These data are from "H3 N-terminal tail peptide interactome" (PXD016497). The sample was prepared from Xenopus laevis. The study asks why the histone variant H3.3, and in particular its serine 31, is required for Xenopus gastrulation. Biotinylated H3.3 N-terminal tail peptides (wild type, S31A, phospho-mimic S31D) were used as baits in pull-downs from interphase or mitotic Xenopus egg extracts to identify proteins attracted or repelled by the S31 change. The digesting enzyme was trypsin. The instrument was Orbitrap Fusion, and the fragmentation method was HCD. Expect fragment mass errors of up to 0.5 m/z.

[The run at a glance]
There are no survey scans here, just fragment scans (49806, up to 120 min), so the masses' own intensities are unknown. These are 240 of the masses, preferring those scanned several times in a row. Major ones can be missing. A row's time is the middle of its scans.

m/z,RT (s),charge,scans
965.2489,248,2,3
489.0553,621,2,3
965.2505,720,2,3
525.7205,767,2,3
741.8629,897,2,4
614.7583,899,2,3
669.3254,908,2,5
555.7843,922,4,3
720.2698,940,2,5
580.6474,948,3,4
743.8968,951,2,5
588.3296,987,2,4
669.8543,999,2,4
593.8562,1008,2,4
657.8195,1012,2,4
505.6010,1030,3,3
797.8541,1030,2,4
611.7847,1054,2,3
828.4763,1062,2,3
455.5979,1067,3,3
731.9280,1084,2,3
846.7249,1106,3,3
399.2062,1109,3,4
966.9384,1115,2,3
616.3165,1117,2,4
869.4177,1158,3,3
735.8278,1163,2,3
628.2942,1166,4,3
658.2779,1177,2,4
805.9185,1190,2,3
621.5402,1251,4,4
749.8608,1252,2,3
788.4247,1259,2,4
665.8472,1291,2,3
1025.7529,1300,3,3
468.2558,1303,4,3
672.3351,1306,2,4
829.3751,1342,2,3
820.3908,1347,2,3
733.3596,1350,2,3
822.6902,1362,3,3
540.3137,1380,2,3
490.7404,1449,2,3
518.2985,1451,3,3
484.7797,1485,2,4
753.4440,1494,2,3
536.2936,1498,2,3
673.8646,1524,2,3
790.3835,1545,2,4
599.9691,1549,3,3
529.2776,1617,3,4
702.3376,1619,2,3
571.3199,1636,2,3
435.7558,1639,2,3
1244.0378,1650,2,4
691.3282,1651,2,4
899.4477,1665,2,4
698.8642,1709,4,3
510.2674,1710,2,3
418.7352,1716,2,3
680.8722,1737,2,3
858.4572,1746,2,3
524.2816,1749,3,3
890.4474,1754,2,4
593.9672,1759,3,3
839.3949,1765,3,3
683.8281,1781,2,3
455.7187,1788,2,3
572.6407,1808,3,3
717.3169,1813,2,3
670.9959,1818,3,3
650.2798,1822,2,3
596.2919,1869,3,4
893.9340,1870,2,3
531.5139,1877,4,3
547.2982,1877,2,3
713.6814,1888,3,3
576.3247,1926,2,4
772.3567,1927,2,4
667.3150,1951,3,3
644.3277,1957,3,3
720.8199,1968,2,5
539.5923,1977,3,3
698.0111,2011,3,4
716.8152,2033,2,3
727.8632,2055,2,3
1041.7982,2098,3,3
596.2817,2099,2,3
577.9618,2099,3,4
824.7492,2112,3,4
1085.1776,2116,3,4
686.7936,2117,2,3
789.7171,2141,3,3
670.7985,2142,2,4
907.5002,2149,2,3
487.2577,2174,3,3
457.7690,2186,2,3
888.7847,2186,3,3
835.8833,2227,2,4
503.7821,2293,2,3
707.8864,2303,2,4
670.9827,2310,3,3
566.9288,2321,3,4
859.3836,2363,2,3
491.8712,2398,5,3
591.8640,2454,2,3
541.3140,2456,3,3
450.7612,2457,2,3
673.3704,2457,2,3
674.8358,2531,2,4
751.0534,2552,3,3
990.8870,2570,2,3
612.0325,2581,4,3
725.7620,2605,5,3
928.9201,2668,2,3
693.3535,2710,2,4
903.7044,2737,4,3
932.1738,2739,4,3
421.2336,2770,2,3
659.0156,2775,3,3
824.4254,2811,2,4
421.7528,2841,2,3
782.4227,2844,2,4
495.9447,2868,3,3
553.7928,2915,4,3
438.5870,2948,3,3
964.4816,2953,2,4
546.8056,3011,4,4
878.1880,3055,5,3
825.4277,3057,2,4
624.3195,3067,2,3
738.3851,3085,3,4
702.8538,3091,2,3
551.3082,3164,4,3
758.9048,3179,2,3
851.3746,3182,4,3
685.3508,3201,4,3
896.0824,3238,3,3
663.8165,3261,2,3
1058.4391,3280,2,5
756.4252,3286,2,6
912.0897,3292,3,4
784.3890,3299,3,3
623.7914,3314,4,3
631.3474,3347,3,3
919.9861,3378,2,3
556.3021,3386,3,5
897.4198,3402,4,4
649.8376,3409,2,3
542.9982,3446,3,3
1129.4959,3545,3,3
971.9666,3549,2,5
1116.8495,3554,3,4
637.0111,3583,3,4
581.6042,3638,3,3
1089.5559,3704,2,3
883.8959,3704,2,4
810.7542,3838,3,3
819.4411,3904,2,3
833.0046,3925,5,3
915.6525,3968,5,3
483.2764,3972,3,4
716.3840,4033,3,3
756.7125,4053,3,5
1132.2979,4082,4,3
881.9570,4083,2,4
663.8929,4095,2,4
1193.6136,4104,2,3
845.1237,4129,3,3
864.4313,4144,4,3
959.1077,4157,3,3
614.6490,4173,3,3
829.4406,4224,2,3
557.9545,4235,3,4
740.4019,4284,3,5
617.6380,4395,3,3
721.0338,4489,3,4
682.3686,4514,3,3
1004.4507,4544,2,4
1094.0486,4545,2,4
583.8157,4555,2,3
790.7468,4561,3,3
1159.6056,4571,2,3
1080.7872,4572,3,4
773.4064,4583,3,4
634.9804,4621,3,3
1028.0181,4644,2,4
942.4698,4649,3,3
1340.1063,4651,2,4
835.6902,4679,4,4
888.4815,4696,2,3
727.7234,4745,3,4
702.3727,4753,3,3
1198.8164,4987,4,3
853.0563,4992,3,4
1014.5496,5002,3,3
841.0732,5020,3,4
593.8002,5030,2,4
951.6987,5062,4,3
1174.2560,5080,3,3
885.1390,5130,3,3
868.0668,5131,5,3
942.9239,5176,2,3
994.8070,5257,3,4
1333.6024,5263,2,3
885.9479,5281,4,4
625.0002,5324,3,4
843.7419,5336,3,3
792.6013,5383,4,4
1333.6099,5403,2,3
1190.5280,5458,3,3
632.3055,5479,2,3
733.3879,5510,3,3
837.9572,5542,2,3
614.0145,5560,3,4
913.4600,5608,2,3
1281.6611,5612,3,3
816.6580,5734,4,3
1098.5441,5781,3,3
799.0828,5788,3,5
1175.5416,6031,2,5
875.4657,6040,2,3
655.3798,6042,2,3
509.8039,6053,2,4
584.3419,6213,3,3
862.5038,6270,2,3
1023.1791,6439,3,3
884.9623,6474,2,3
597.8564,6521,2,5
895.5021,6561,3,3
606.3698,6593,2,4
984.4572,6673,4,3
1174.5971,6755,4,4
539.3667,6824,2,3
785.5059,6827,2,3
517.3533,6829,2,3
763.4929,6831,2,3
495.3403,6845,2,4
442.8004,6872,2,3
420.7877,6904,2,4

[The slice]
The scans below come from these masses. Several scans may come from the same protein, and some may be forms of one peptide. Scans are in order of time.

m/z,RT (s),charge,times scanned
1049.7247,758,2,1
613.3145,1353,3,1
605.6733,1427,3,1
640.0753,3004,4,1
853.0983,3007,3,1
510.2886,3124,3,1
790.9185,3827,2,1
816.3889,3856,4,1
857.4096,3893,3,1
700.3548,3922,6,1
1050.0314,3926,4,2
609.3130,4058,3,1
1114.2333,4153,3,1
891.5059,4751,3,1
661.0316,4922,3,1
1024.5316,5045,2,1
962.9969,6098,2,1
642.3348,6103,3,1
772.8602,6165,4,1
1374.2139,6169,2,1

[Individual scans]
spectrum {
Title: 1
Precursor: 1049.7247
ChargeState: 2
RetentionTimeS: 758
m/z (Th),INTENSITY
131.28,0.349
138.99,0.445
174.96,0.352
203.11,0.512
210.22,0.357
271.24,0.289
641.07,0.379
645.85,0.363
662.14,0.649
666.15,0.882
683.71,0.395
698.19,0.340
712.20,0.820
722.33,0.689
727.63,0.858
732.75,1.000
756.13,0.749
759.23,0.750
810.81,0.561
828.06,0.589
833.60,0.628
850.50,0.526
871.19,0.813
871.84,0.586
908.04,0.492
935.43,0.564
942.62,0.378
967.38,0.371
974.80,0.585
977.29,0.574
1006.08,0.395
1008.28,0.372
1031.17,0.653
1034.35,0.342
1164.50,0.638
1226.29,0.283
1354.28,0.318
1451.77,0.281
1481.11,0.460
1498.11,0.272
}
Top hit: unidentified

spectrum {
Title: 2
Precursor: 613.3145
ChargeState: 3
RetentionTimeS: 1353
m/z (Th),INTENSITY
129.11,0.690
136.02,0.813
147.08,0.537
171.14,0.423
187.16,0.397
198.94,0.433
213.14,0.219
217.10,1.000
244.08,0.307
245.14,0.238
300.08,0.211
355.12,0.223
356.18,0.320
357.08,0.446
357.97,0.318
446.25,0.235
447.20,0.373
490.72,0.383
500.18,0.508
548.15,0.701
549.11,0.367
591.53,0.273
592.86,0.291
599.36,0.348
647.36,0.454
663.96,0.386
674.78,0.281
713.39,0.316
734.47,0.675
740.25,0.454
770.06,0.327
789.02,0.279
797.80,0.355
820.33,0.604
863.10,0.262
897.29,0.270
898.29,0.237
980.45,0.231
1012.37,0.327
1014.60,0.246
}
Top hit: TPTIVADKDYSVTANSR
Reliability: secure
Annotated peaks: 447.20 y4, 548.15 y5, 647.36 y6, 734.47 y7, 897.29 y8, 1012.37 y9, 663.96 y12²⁺, 713.39 y13²⁺, 770.06 y14²⁺, 820.33 y15²⁺, 198.94 b2, 300.08 b3, 789.02 b15²⁺, 171.14 a2, 136.02 Y immonium

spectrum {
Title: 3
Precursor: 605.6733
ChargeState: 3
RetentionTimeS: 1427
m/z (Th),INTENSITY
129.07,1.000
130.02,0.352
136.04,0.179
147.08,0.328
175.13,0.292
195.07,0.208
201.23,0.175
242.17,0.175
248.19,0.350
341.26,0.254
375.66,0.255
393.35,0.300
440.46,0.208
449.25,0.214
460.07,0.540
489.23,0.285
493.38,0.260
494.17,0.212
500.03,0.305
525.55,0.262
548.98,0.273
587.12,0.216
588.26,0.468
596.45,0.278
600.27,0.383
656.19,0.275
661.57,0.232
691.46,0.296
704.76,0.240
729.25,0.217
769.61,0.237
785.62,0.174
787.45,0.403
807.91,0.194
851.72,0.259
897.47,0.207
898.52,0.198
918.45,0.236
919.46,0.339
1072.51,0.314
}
Top hit: LKERLEQPMTEIVTK
Reliability: secure
Annotated peaks: 147.08 y1, 248.19 y2, 918.45 y8, 588.26 y10²⁺, 787.45 y13²⁺, 525.55 y13³⁺, 851.72 y14²⁺, 242.17 b2, 769.61 b6, 897.47 b7, 449.25 b7²⁺, 129.07 y1-H2O, 440.46 b7-H2O²⁺, 460.07 y8²⁺ or y4, 489.23 b8-NH3²⁺ or b8-H2O²⁺

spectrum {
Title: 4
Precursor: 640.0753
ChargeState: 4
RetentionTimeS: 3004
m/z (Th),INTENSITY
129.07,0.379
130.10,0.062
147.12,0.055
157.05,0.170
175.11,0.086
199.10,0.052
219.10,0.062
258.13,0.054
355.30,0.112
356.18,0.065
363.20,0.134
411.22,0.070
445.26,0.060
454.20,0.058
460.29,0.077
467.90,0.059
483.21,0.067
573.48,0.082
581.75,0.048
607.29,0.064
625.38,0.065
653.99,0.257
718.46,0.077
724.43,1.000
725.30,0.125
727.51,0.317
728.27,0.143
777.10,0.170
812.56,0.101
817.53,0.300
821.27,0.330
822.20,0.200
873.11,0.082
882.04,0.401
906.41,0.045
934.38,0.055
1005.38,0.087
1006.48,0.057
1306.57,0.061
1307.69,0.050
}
Top hit: NSRYDGQIAVFGSGFQEQLGKQK
Reliability: probable
Annotated peaks: 147.12 y1, 460.29 y4, 573.48 y5, 581.75 y10²⁺, 625.38 y11²⁺, 1306.57 y12, 653.99 y12²⁺, 727.51 y13²⁺, 777.10 y14²⁺, 812.56 y15²⁺, 821.27 b7, 934.38 b8, 467.90 b8²⁺, 1005.38 b9, 129.07 y1-H2O, 258.13 y2-NH3, 906.41 a8, 822.20 b7 13C, 1006.48 b9 13C, 1307.69 y12 13C

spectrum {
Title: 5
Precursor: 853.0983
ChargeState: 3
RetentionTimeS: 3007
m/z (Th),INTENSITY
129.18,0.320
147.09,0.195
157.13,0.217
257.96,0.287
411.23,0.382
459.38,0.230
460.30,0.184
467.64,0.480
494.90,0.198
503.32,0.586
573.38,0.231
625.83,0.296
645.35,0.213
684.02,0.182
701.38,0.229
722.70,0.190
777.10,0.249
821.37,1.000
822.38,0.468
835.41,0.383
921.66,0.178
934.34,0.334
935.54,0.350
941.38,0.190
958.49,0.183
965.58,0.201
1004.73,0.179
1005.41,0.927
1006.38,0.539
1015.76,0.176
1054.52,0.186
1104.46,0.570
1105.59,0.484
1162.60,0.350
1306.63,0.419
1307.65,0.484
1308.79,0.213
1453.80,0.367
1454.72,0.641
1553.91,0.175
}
The same neutral mass as scan 4, at another charge and at about the same time. Shared peaks include scan 4's b8, b8²⁺, b9, y1, y4, y5, y12 and y14²⁺.
Top hit: NSRYDGQIAVFGSGFQEQLGKQK
Reliability: secure
Annotated peaks: 147.09 y1, 460.30 y4, 573.38 y5, 701.38 y6, 958.49 y8, 1105.59 y9, 1162.60 y10, 1306.63 y12, 1453.80 y13, 777.10 y14²⁺, 821.37 b7, 411.23 b7²⁺, 934.34 b8, 467.64 b8²⁺, 1005.41 b9, 503.32 b9²⁺, 1104.46 b10, 941.38 y8-NH3, 822.38 b7 13C, 1006.38 b9 13C

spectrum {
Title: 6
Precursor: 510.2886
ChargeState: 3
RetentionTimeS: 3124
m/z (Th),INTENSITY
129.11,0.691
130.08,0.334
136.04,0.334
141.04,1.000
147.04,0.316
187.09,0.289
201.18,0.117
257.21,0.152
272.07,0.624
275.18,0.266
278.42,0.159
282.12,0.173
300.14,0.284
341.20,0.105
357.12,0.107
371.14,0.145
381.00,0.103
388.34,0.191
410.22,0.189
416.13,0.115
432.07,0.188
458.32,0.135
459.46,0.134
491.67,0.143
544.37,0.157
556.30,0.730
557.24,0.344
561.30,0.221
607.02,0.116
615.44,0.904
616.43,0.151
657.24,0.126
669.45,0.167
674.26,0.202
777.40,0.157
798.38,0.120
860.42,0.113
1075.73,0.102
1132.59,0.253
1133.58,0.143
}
Top hit: IWPGYNELPAIKK
Reliability: secure
Annotated peaks: 147.04 y1, 275.18 y2, 388.34 y3, 556.30 y5, 669.45 y6, 798.38 y7, 1075.73 y9, 1132.59 y10, 615.44 y11²⁺, 300.14 b2, 860.42 b7, 129.11 y1-H2O, 257.21 y2-H2O, 371.14 y3-NH3, 282.12 b2-H2O, 357.12 b6-H2O²⁺, 272.07 a2, 136.04 Y immonium, 557.24 y5 13C, 1133.58 y10 13C

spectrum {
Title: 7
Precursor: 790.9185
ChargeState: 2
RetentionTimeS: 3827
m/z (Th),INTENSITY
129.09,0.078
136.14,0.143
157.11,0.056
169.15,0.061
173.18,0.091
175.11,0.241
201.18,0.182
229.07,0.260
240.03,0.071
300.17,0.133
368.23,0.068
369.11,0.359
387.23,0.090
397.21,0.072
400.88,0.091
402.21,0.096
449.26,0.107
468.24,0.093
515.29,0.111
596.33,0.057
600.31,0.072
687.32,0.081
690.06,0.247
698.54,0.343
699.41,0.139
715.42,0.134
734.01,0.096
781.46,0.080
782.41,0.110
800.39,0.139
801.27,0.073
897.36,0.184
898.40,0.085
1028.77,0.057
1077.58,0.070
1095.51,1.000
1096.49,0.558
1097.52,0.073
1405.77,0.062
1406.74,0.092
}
Top hit: DLASVPTPLSPAEQR
Reliability: secure
Annotated peaks: 175.11 y1, 600.31 y5, 687.32 y6, 800.39 y7, 400.88 y7²⁺, 897.36 y8, 449.26 y8²⁺, 1095.51 y10, 229.07 b2, 300.17 b3, 387.23 b4, 781.46 b8, 1406.74 b14, 157.11 y1-H2O, 1077.58 y10-H2O, 369.11 b4-H2O, 468.24 b5-H2O, 201.18 a2, 801.27 y7 13C, 898.40 y8 13C, 1096.49 y10 13C

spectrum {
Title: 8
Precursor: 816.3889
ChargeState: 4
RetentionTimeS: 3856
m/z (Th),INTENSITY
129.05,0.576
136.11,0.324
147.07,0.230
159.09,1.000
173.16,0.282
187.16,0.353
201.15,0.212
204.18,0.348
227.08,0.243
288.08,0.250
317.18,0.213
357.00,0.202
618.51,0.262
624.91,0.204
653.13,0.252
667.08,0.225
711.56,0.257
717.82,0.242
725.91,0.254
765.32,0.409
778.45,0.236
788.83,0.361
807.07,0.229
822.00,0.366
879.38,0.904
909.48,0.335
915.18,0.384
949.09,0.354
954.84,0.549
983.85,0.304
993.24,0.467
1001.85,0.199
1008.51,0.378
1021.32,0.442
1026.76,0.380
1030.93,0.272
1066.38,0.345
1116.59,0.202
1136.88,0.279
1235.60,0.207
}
Top hit: SVTIHDQHNTDWADLSSQFYLRESDIGK
Reliability: probable
Annotated peaks: 147.07 y1, 204.18 y2, 317.18 y3, 765.32 y13²⁺, 822.00 y14²⁺, 879.38 y15²⁺, 915.18 y16²⁺, 909.48 y23³⁺, 187.16 b2, 288.08 b3, 201.15 b4²⁺, 653.13 b6, 624.91 b11²⁺, 717.82 b12²⁺, 129.05 y1-H2O, 954.84 b17²⁺ or y24³⁺, 136.11 Y immonium, 159.09 W immonium

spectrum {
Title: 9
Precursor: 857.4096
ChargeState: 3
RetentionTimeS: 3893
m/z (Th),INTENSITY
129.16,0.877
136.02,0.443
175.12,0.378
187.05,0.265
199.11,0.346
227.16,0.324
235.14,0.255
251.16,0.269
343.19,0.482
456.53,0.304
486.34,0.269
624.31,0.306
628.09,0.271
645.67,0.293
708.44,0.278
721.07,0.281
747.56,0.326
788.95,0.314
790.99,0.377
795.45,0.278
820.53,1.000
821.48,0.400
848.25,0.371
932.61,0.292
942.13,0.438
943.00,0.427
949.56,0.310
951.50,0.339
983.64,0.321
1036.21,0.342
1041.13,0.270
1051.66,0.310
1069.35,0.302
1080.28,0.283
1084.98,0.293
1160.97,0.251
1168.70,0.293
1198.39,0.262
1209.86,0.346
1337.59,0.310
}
Top hit: ESSADGADNMAALGASSSQPAPVLPAR
Reliability: probable
Annotated peaks: 175.12 y1, 343.19 y3, 456.53 y4, 820.53 y8, 1209.86 y12, 1337.59 y14, 1041.13 y22²⁺, 645.67 b14²⁺, 1198.39 b26²⁺, 1168.70 y25-H2O²⁺, 199.11 b2-H2O, 821.48 y8 13C

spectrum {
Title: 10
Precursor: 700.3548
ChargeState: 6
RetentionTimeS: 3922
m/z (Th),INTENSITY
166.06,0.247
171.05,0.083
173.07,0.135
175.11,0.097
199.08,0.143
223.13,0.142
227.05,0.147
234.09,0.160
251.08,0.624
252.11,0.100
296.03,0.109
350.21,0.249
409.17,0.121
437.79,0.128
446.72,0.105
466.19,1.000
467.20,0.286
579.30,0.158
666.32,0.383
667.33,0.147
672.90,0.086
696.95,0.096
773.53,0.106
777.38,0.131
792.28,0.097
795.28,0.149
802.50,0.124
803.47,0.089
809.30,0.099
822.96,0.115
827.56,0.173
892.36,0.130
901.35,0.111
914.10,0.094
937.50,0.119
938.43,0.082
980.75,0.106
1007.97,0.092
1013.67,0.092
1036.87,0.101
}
Top hit: IHVSDQEIQNAHASLDDNRLEELKHTLPTPESLGSFR
Reliability: probable
Annotated peaks: 175.11 y1, 409.17 y3, 466.19 y4, 579.30 y5, 666.32 y6, 795.28 y7, 892.36 y8, 446.72 y8²⁺, 251.08 b2, 350.21 b3, 809.30 b7, 937.50 b17²⁺, 777.38 y7-H2O, 792.28 b7-NH3, 223.13 a2, 467.20 y4 13C, 667.33 y6 13C

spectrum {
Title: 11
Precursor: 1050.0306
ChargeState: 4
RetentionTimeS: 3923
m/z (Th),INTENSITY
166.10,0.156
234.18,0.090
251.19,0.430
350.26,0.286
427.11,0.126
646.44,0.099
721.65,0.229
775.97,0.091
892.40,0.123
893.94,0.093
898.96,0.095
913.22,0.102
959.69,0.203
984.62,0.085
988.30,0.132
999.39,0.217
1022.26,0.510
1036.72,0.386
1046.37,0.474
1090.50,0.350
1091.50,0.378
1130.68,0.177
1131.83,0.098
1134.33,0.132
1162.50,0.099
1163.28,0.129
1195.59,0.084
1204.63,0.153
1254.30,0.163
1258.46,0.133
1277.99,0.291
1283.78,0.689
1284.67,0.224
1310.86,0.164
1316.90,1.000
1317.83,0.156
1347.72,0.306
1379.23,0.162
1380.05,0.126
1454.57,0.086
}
Same neutral mass as scan 10, in a different charge state and at about the same time. Recurring here: that scan's b2, b3 and y8.
Top hit: IHVSDQEIQNAHASLDDNRLEELKHTLPTPESLGSFR
Reliability: probable
Annotated peaks: 892.40 y8, 1090.50 y10, 721.65 y13²⁺, 1162.50 y20²⁺, 1277.99 y22²⁺, 988.30 y26³⁺, 1130.68 y30³⁺, 1283.78 y34³⁺, 251.19 b2, 350.26 b3, 1258.46 b22²⁺, 1036.72 b27³⁺

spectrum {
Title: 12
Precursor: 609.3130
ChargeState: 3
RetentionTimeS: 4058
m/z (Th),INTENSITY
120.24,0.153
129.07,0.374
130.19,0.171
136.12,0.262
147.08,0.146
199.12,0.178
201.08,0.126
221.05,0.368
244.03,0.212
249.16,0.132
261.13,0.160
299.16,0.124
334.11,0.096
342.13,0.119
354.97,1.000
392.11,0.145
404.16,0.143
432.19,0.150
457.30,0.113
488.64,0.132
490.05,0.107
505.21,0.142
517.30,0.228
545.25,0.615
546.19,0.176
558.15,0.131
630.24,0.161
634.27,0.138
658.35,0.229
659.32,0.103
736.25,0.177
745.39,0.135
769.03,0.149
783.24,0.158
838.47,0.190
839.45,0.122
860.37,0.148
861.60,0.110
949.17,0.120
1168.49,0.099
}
Top hit: RFGALLSDQGFELMNK
Reliability: secure
Annotated peaks: 147.08 y1, 261.13 y2, 392.11 y3, 505.21 y4, 634.27 y5, 838.47 y7, 1168.49 y10, 432.19 b4, 545.25 b5, 658.35 b6, 745.39 b7, 860.37 b8, 783.24 b14²⁺, 404.16 a4, 517.30 a5, 129.07 a1 or y1-H2O, 546.19 b5 13C, 659.32 b6 13C, 839.45 y7 13C

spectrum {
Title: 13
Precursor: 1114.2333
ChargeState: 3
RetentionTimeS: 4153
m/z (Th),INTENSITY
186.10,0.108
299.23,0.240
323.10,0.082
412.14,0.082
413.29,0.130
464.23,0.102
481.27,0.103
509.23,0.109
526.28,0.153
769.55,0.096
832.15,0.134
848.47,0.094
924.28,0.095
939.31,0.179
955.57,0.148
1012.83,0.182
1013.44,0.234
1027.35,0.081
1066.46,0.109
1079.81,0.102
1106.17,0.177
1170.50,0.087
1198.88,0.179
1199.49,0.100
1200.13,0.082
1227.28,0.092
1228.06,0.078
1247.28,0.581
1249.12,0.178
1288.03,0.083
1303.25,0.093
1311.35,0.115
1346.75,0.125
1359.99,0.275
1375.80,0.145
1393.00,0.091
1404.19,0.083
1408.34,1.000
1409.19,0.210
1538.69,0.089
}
Top hit: LGQINPPQPPSSSAWNKPLTGFVSSGTQETSK
Reliability: probable
Annotated peaks: 464.23 y4, 924.28 y9, 1170.50 y11, 1538.69 y15, 1198.88 y23²⁺, 1247.28 y24²⁺, 1311.35 y25²⁺, 1359.99 y26²⁺, 1408.34 y27²⁺, 939.31 y27³⁺, 299.23 b3, 412.14 b4, 526.28 b5, 848.47 b8, 509.23 b5-NH3, 1346.75 a14

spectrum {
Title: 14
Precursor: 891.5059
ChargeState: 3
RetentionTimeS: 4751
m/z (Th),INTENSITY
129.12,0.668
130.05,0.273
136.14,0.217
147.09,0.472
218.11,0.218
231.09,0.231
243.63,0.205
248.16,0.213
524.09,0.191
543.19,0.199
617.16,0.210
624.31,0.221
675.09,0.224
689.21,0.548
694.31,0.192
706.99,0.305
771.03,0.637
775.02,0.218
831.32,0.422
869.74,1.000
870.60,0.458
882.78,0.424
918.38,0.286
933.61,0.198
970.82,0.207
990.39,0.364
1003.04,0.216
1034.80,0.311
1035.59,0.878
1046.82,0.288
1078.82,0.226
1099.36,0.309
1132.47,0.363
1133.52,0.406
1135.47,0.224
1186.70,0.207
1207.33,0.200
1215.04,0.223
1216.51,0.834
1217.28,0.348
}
Top hit: KISFKPLREALQEPDILITDFAK
Reliability: secure
Annotated peaks: 147.09 y1, 218.11 y2, 694.31 y6, 1035.59 y9, 1132.47 y10, 1034.80 y18²⁺, 1099.36 y19²⁺, 1216.51 y21²⁺, 771.03 b13²⁺, 933.61 b16²⁺, 990.39 b17²⁺, 1046.82 b18²⁺, 129.12 y1-H2O, 1207.33 y21-H2O²⁺

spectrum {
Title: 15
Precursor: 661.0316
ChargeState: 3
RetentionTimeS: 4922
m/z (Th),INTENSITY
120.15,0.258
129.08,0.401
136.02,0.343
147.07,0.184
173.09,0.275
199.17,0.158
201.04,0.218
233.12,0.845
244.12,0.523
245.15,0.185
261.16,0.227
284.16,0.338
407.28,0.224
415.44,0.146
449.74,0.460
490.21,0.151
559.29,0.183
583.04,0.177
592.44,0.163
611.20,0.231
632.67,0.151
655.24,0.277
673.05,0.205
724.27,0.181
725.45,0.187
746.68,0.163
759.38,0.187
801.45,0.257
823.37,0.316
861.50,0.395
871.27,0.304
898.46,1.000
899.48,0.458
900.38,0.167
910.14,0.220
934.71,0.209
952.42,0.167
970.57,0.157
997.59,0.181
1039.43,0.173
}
Top hit: IFTDEQHLVPPLVTFPK
Reliability: secure
Annotated peaks: 147.07 y1, 244.12 y2, 801.45 y7, 898.46 y8, 449.74 y8²⁺, 997.59 y9, 934.71 y16²⁺, 261.16 b2, 871.27 b7, 129.08 y1-H2O, 233.12 a2, 655.24 p-H2O³⁺, 120.15 F immonium, 899.48 y8 13C

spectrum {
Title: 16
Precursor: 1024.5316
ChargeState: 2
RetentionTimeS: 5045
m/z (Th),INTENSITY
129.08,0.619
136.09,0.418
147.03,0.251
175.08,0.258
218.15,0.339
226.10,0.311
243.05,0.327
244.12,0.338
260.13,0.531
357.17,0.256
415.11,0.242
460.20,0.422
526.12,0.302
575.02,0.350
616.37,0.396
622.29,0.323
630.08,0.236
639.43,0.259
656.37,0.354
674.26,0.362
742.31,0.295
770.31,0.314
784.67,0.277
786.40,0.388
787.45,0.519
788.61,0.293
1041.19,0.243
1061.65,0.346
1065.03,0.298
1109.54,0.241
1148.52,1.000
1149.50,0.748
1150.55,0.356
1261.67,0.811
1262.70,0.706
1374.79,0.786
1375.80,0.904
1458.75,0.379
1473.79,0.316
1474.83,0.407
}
Top hit: MQNSNVLISGMSGLGVEIAK
Reliability: secure
Annotated peaks: 147.03 y1, 218.15 y2, 460.20 y4, 616.37 y6, 786.40 y8, 1061.65 y11, 1148.52 y12, 1261.67 y13, 1374.79 y14, 1473.79 y15, 260.13 b2, 674.26 b6, 787.45 b7, 129.08 y1-H2O, 243.05 b2-NH3, 357.17 b3-NH3, 656.37 b6-H2O, 770.31 b7-NH3, 575.02 y12²⁺ or b5, 788.61 b7 13C, 1149.50 y12 13C, 1262.70 y13 13C

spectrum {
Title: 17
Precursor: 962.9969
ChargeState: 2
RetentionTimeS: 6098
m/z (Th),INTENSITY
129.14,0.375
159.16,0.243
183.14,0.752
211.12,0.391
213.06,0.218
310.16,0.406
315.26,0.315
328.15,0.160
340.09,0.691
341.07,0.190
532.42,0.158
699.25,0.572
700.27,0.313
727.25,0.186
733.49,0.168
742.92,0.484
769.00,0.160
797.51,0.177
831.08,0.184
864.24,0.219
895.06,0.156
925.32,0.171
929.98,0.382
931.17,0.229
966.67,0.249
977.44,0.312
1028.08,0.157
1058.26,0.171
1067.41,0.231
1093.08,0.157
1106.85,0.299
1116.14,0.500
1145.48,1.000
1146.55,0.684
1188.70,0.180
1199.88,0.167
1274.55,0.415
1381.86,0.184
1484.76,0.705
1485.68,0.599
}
Top hit: ETPLPIEPAMFPTWPAK
Reliability: probable
Annotated peaks: 315.26 y3, 699.25 y6, 977.44 y8, 1145.48 y10, 1274.55 y11, 1484.76 y13, 742.92 y13²⁺, 328.15 b3, 129.14 y1-H2O, 213.06 b2-H2O, 310.16 b3-H2O, 159.16 W immonium, 700.27 y6 13C, 1146.55 y10 13C, 1485.68 y13 13C

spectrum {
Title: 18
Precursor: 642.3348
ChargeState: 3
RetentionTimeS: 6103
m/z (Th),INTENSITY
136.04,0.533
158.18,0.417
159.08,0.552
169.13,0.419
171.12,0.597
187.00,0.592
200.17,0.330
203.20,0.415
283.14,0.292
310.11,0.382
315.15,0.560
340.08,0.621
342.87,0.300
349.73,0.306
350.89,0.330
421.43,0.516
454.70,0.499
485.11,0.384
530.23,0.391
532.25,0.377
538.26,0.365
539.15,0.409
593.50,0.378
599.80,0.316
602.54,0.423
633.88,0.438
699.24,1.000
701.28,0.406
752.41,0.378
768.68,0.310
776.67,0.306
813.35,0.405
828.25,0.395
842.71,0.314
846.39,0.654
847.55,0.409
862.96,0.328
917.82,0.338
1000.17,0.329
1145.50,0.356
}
Same neutral mass as scan 17, in a different charge state and at about the same time. Shared peaks include scan 17's y3, y6 and y10.
Top hit: ETPLPIEPAMFPTWPAK
Reliability: probable
Annotated peaks: 315.15 y3, 699.24 y6, 846.39 y7, 283.14 y7³⁺, 1145.50 y10, 538.26 b5, 200.17 y2-H2O, 203.20 a2, 159.08 W immonium, 847.55 y7 13C

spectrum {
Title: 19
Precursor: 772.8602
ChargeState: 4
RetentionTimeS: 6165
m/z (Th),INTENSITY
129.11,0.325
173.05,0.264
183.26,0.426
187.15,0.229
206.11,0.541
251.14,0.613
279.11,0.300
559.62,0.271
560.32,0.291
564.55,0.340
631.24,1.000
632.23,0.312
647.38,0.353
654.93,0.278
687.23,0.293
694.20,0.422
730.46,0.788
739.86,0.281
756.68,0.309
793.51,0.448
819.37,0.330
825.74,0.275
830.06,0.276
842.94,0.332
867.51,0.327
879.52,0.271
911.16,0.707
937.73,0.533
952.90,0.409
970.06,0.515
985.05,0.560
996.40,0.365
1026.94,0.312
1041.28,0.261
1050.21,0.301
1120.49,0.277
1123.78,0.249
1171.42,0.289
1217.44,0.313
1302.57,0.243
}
Top hit: MFPIDFEKDDDTNFHMDFIVAASNLR
Reliability: probable
Annotated peaks: 560.32 y5, 631.24 y6, 730.46 y7, 687.23 y12²⁺, 937.73 y24³⁺, 279.11 b2, 1050.21 b17²⁺, 1123.78 b18²⁺, 251.14 a2, 867.51 y22³⁺ or b22³⁺, 1041.28 y18²⁺ or b17-H2O²⁺, 1171.42 b19-H2O²⁺ or b19-NH3²⁺, 632.23 y6 13C

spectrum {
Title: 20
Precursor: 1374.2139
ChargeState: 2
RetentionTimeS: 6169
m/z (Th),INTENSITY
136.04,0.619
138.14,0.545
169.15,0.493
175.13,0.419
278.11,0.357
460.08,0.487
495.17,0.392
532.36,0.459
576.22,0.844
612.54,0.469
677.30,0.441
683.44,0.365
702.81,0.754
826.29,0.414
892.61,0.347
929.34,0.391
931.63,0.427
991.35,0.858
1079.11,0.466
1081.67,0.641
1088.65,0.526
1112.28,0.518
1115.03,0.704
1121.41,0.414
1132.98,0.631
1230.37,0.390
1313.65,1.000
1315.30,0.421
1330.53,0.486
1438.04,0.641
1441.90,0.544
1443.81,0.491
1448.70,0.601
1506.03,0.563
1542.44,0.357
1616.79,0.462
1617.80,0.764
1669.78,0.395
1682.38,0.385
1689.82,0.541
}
Top hit: QLAYQATGNLAPVNAFIGGLAAQEAMK
Reliability: uncertain
Annotated peaks: 278.11 y2, 677.30 y6, 1088.65 y11, 1616.79 y16, 1441.90 b14, 136.04 Y immonium

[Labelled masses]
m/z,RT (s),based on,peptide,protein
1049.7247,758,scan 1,no label,-
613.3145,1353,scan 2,TPTIVADKDYSVTANSR,ldhb (or a close relative)
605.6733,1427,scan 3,LKERLEQPMTEIVTK,uba1a
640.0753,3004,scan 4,NSRYDGQIAVFGSGFQEQLGKQK,uba1a
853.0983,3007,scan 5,NSRYDGQIAVFGSGFQEQLGKQK,uba1a
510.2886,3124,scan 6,IWPGYNELPAIKK,cdk11b.S
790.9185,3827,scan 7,DLASVPTPLSPAEQR,t-SNARE coiled-coil homology domain-containing protein (A0A974HY59)
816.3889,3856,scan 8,SVTIHDQHNTDWADLSSQFYLRESDIGK,uba1a
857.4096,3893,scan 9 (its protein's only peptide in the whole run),ESSADGADNMAALGASSSQPAPVLPAR,rnf146.L (rests on one peptide)
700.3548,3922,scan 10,IHVSDQEIQNAHASLDDNRLEELKHTLPTPESLGSFR,uba1a
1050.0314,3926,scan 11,IHVSDQEIQNAHASLDDNRLEELKHTLPTPESLGSFR,uba1a
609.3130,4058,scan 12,RFGALLSDQGFELMNK,cdk11b.S
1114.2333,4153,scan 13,LGQINPPQPPSSSAWNKPLTGFVSSGTQETSK,prrc2c.L
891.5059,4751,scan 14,KISFKPLREALQEPDILITDFAK,uba1a
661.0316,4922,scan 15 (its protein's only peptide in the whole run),IFTDEQHLVPPLVTFPK,ssuh2.L (rests on one peptide)
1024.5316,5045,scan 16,MQNSNVLISGMSGLGVEIAK,uba1a
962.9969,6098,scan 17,ETPLPIEPAMFPTWPAK,cdk11b.S
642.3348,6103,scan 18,ETPLPIEPAMFPTWPAK,cdk11b.S
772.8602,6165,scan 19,MFPIDFEKDDDTNFHMDFIVAASNLR,uba1a
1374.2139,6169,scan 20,QLAYQATGNLAPVNAFIGGLAAQEAMK (uncertain),"uba1a, if the peptide is right"

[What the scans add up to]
- Scans 3, 4, 5, 8, 10, 11, 14, 16 and 19: 7 peptides of E1 ubiquitin-activating enzyme (uba1a, Q801S7). These scans cover residues 69-88, 97-124, 299-321, 449-471, 808-870 and 1008-1022 of its 1059 residues. Scan 20 may belong here too.
- Scans 6, 12, 17 and 18: 3 peptides of cyclin-dependent kinase (cdk11b.S, A0A8J0TD03). These scans cover residues 699-711, 725-740 and 763-779 of its 833 residues.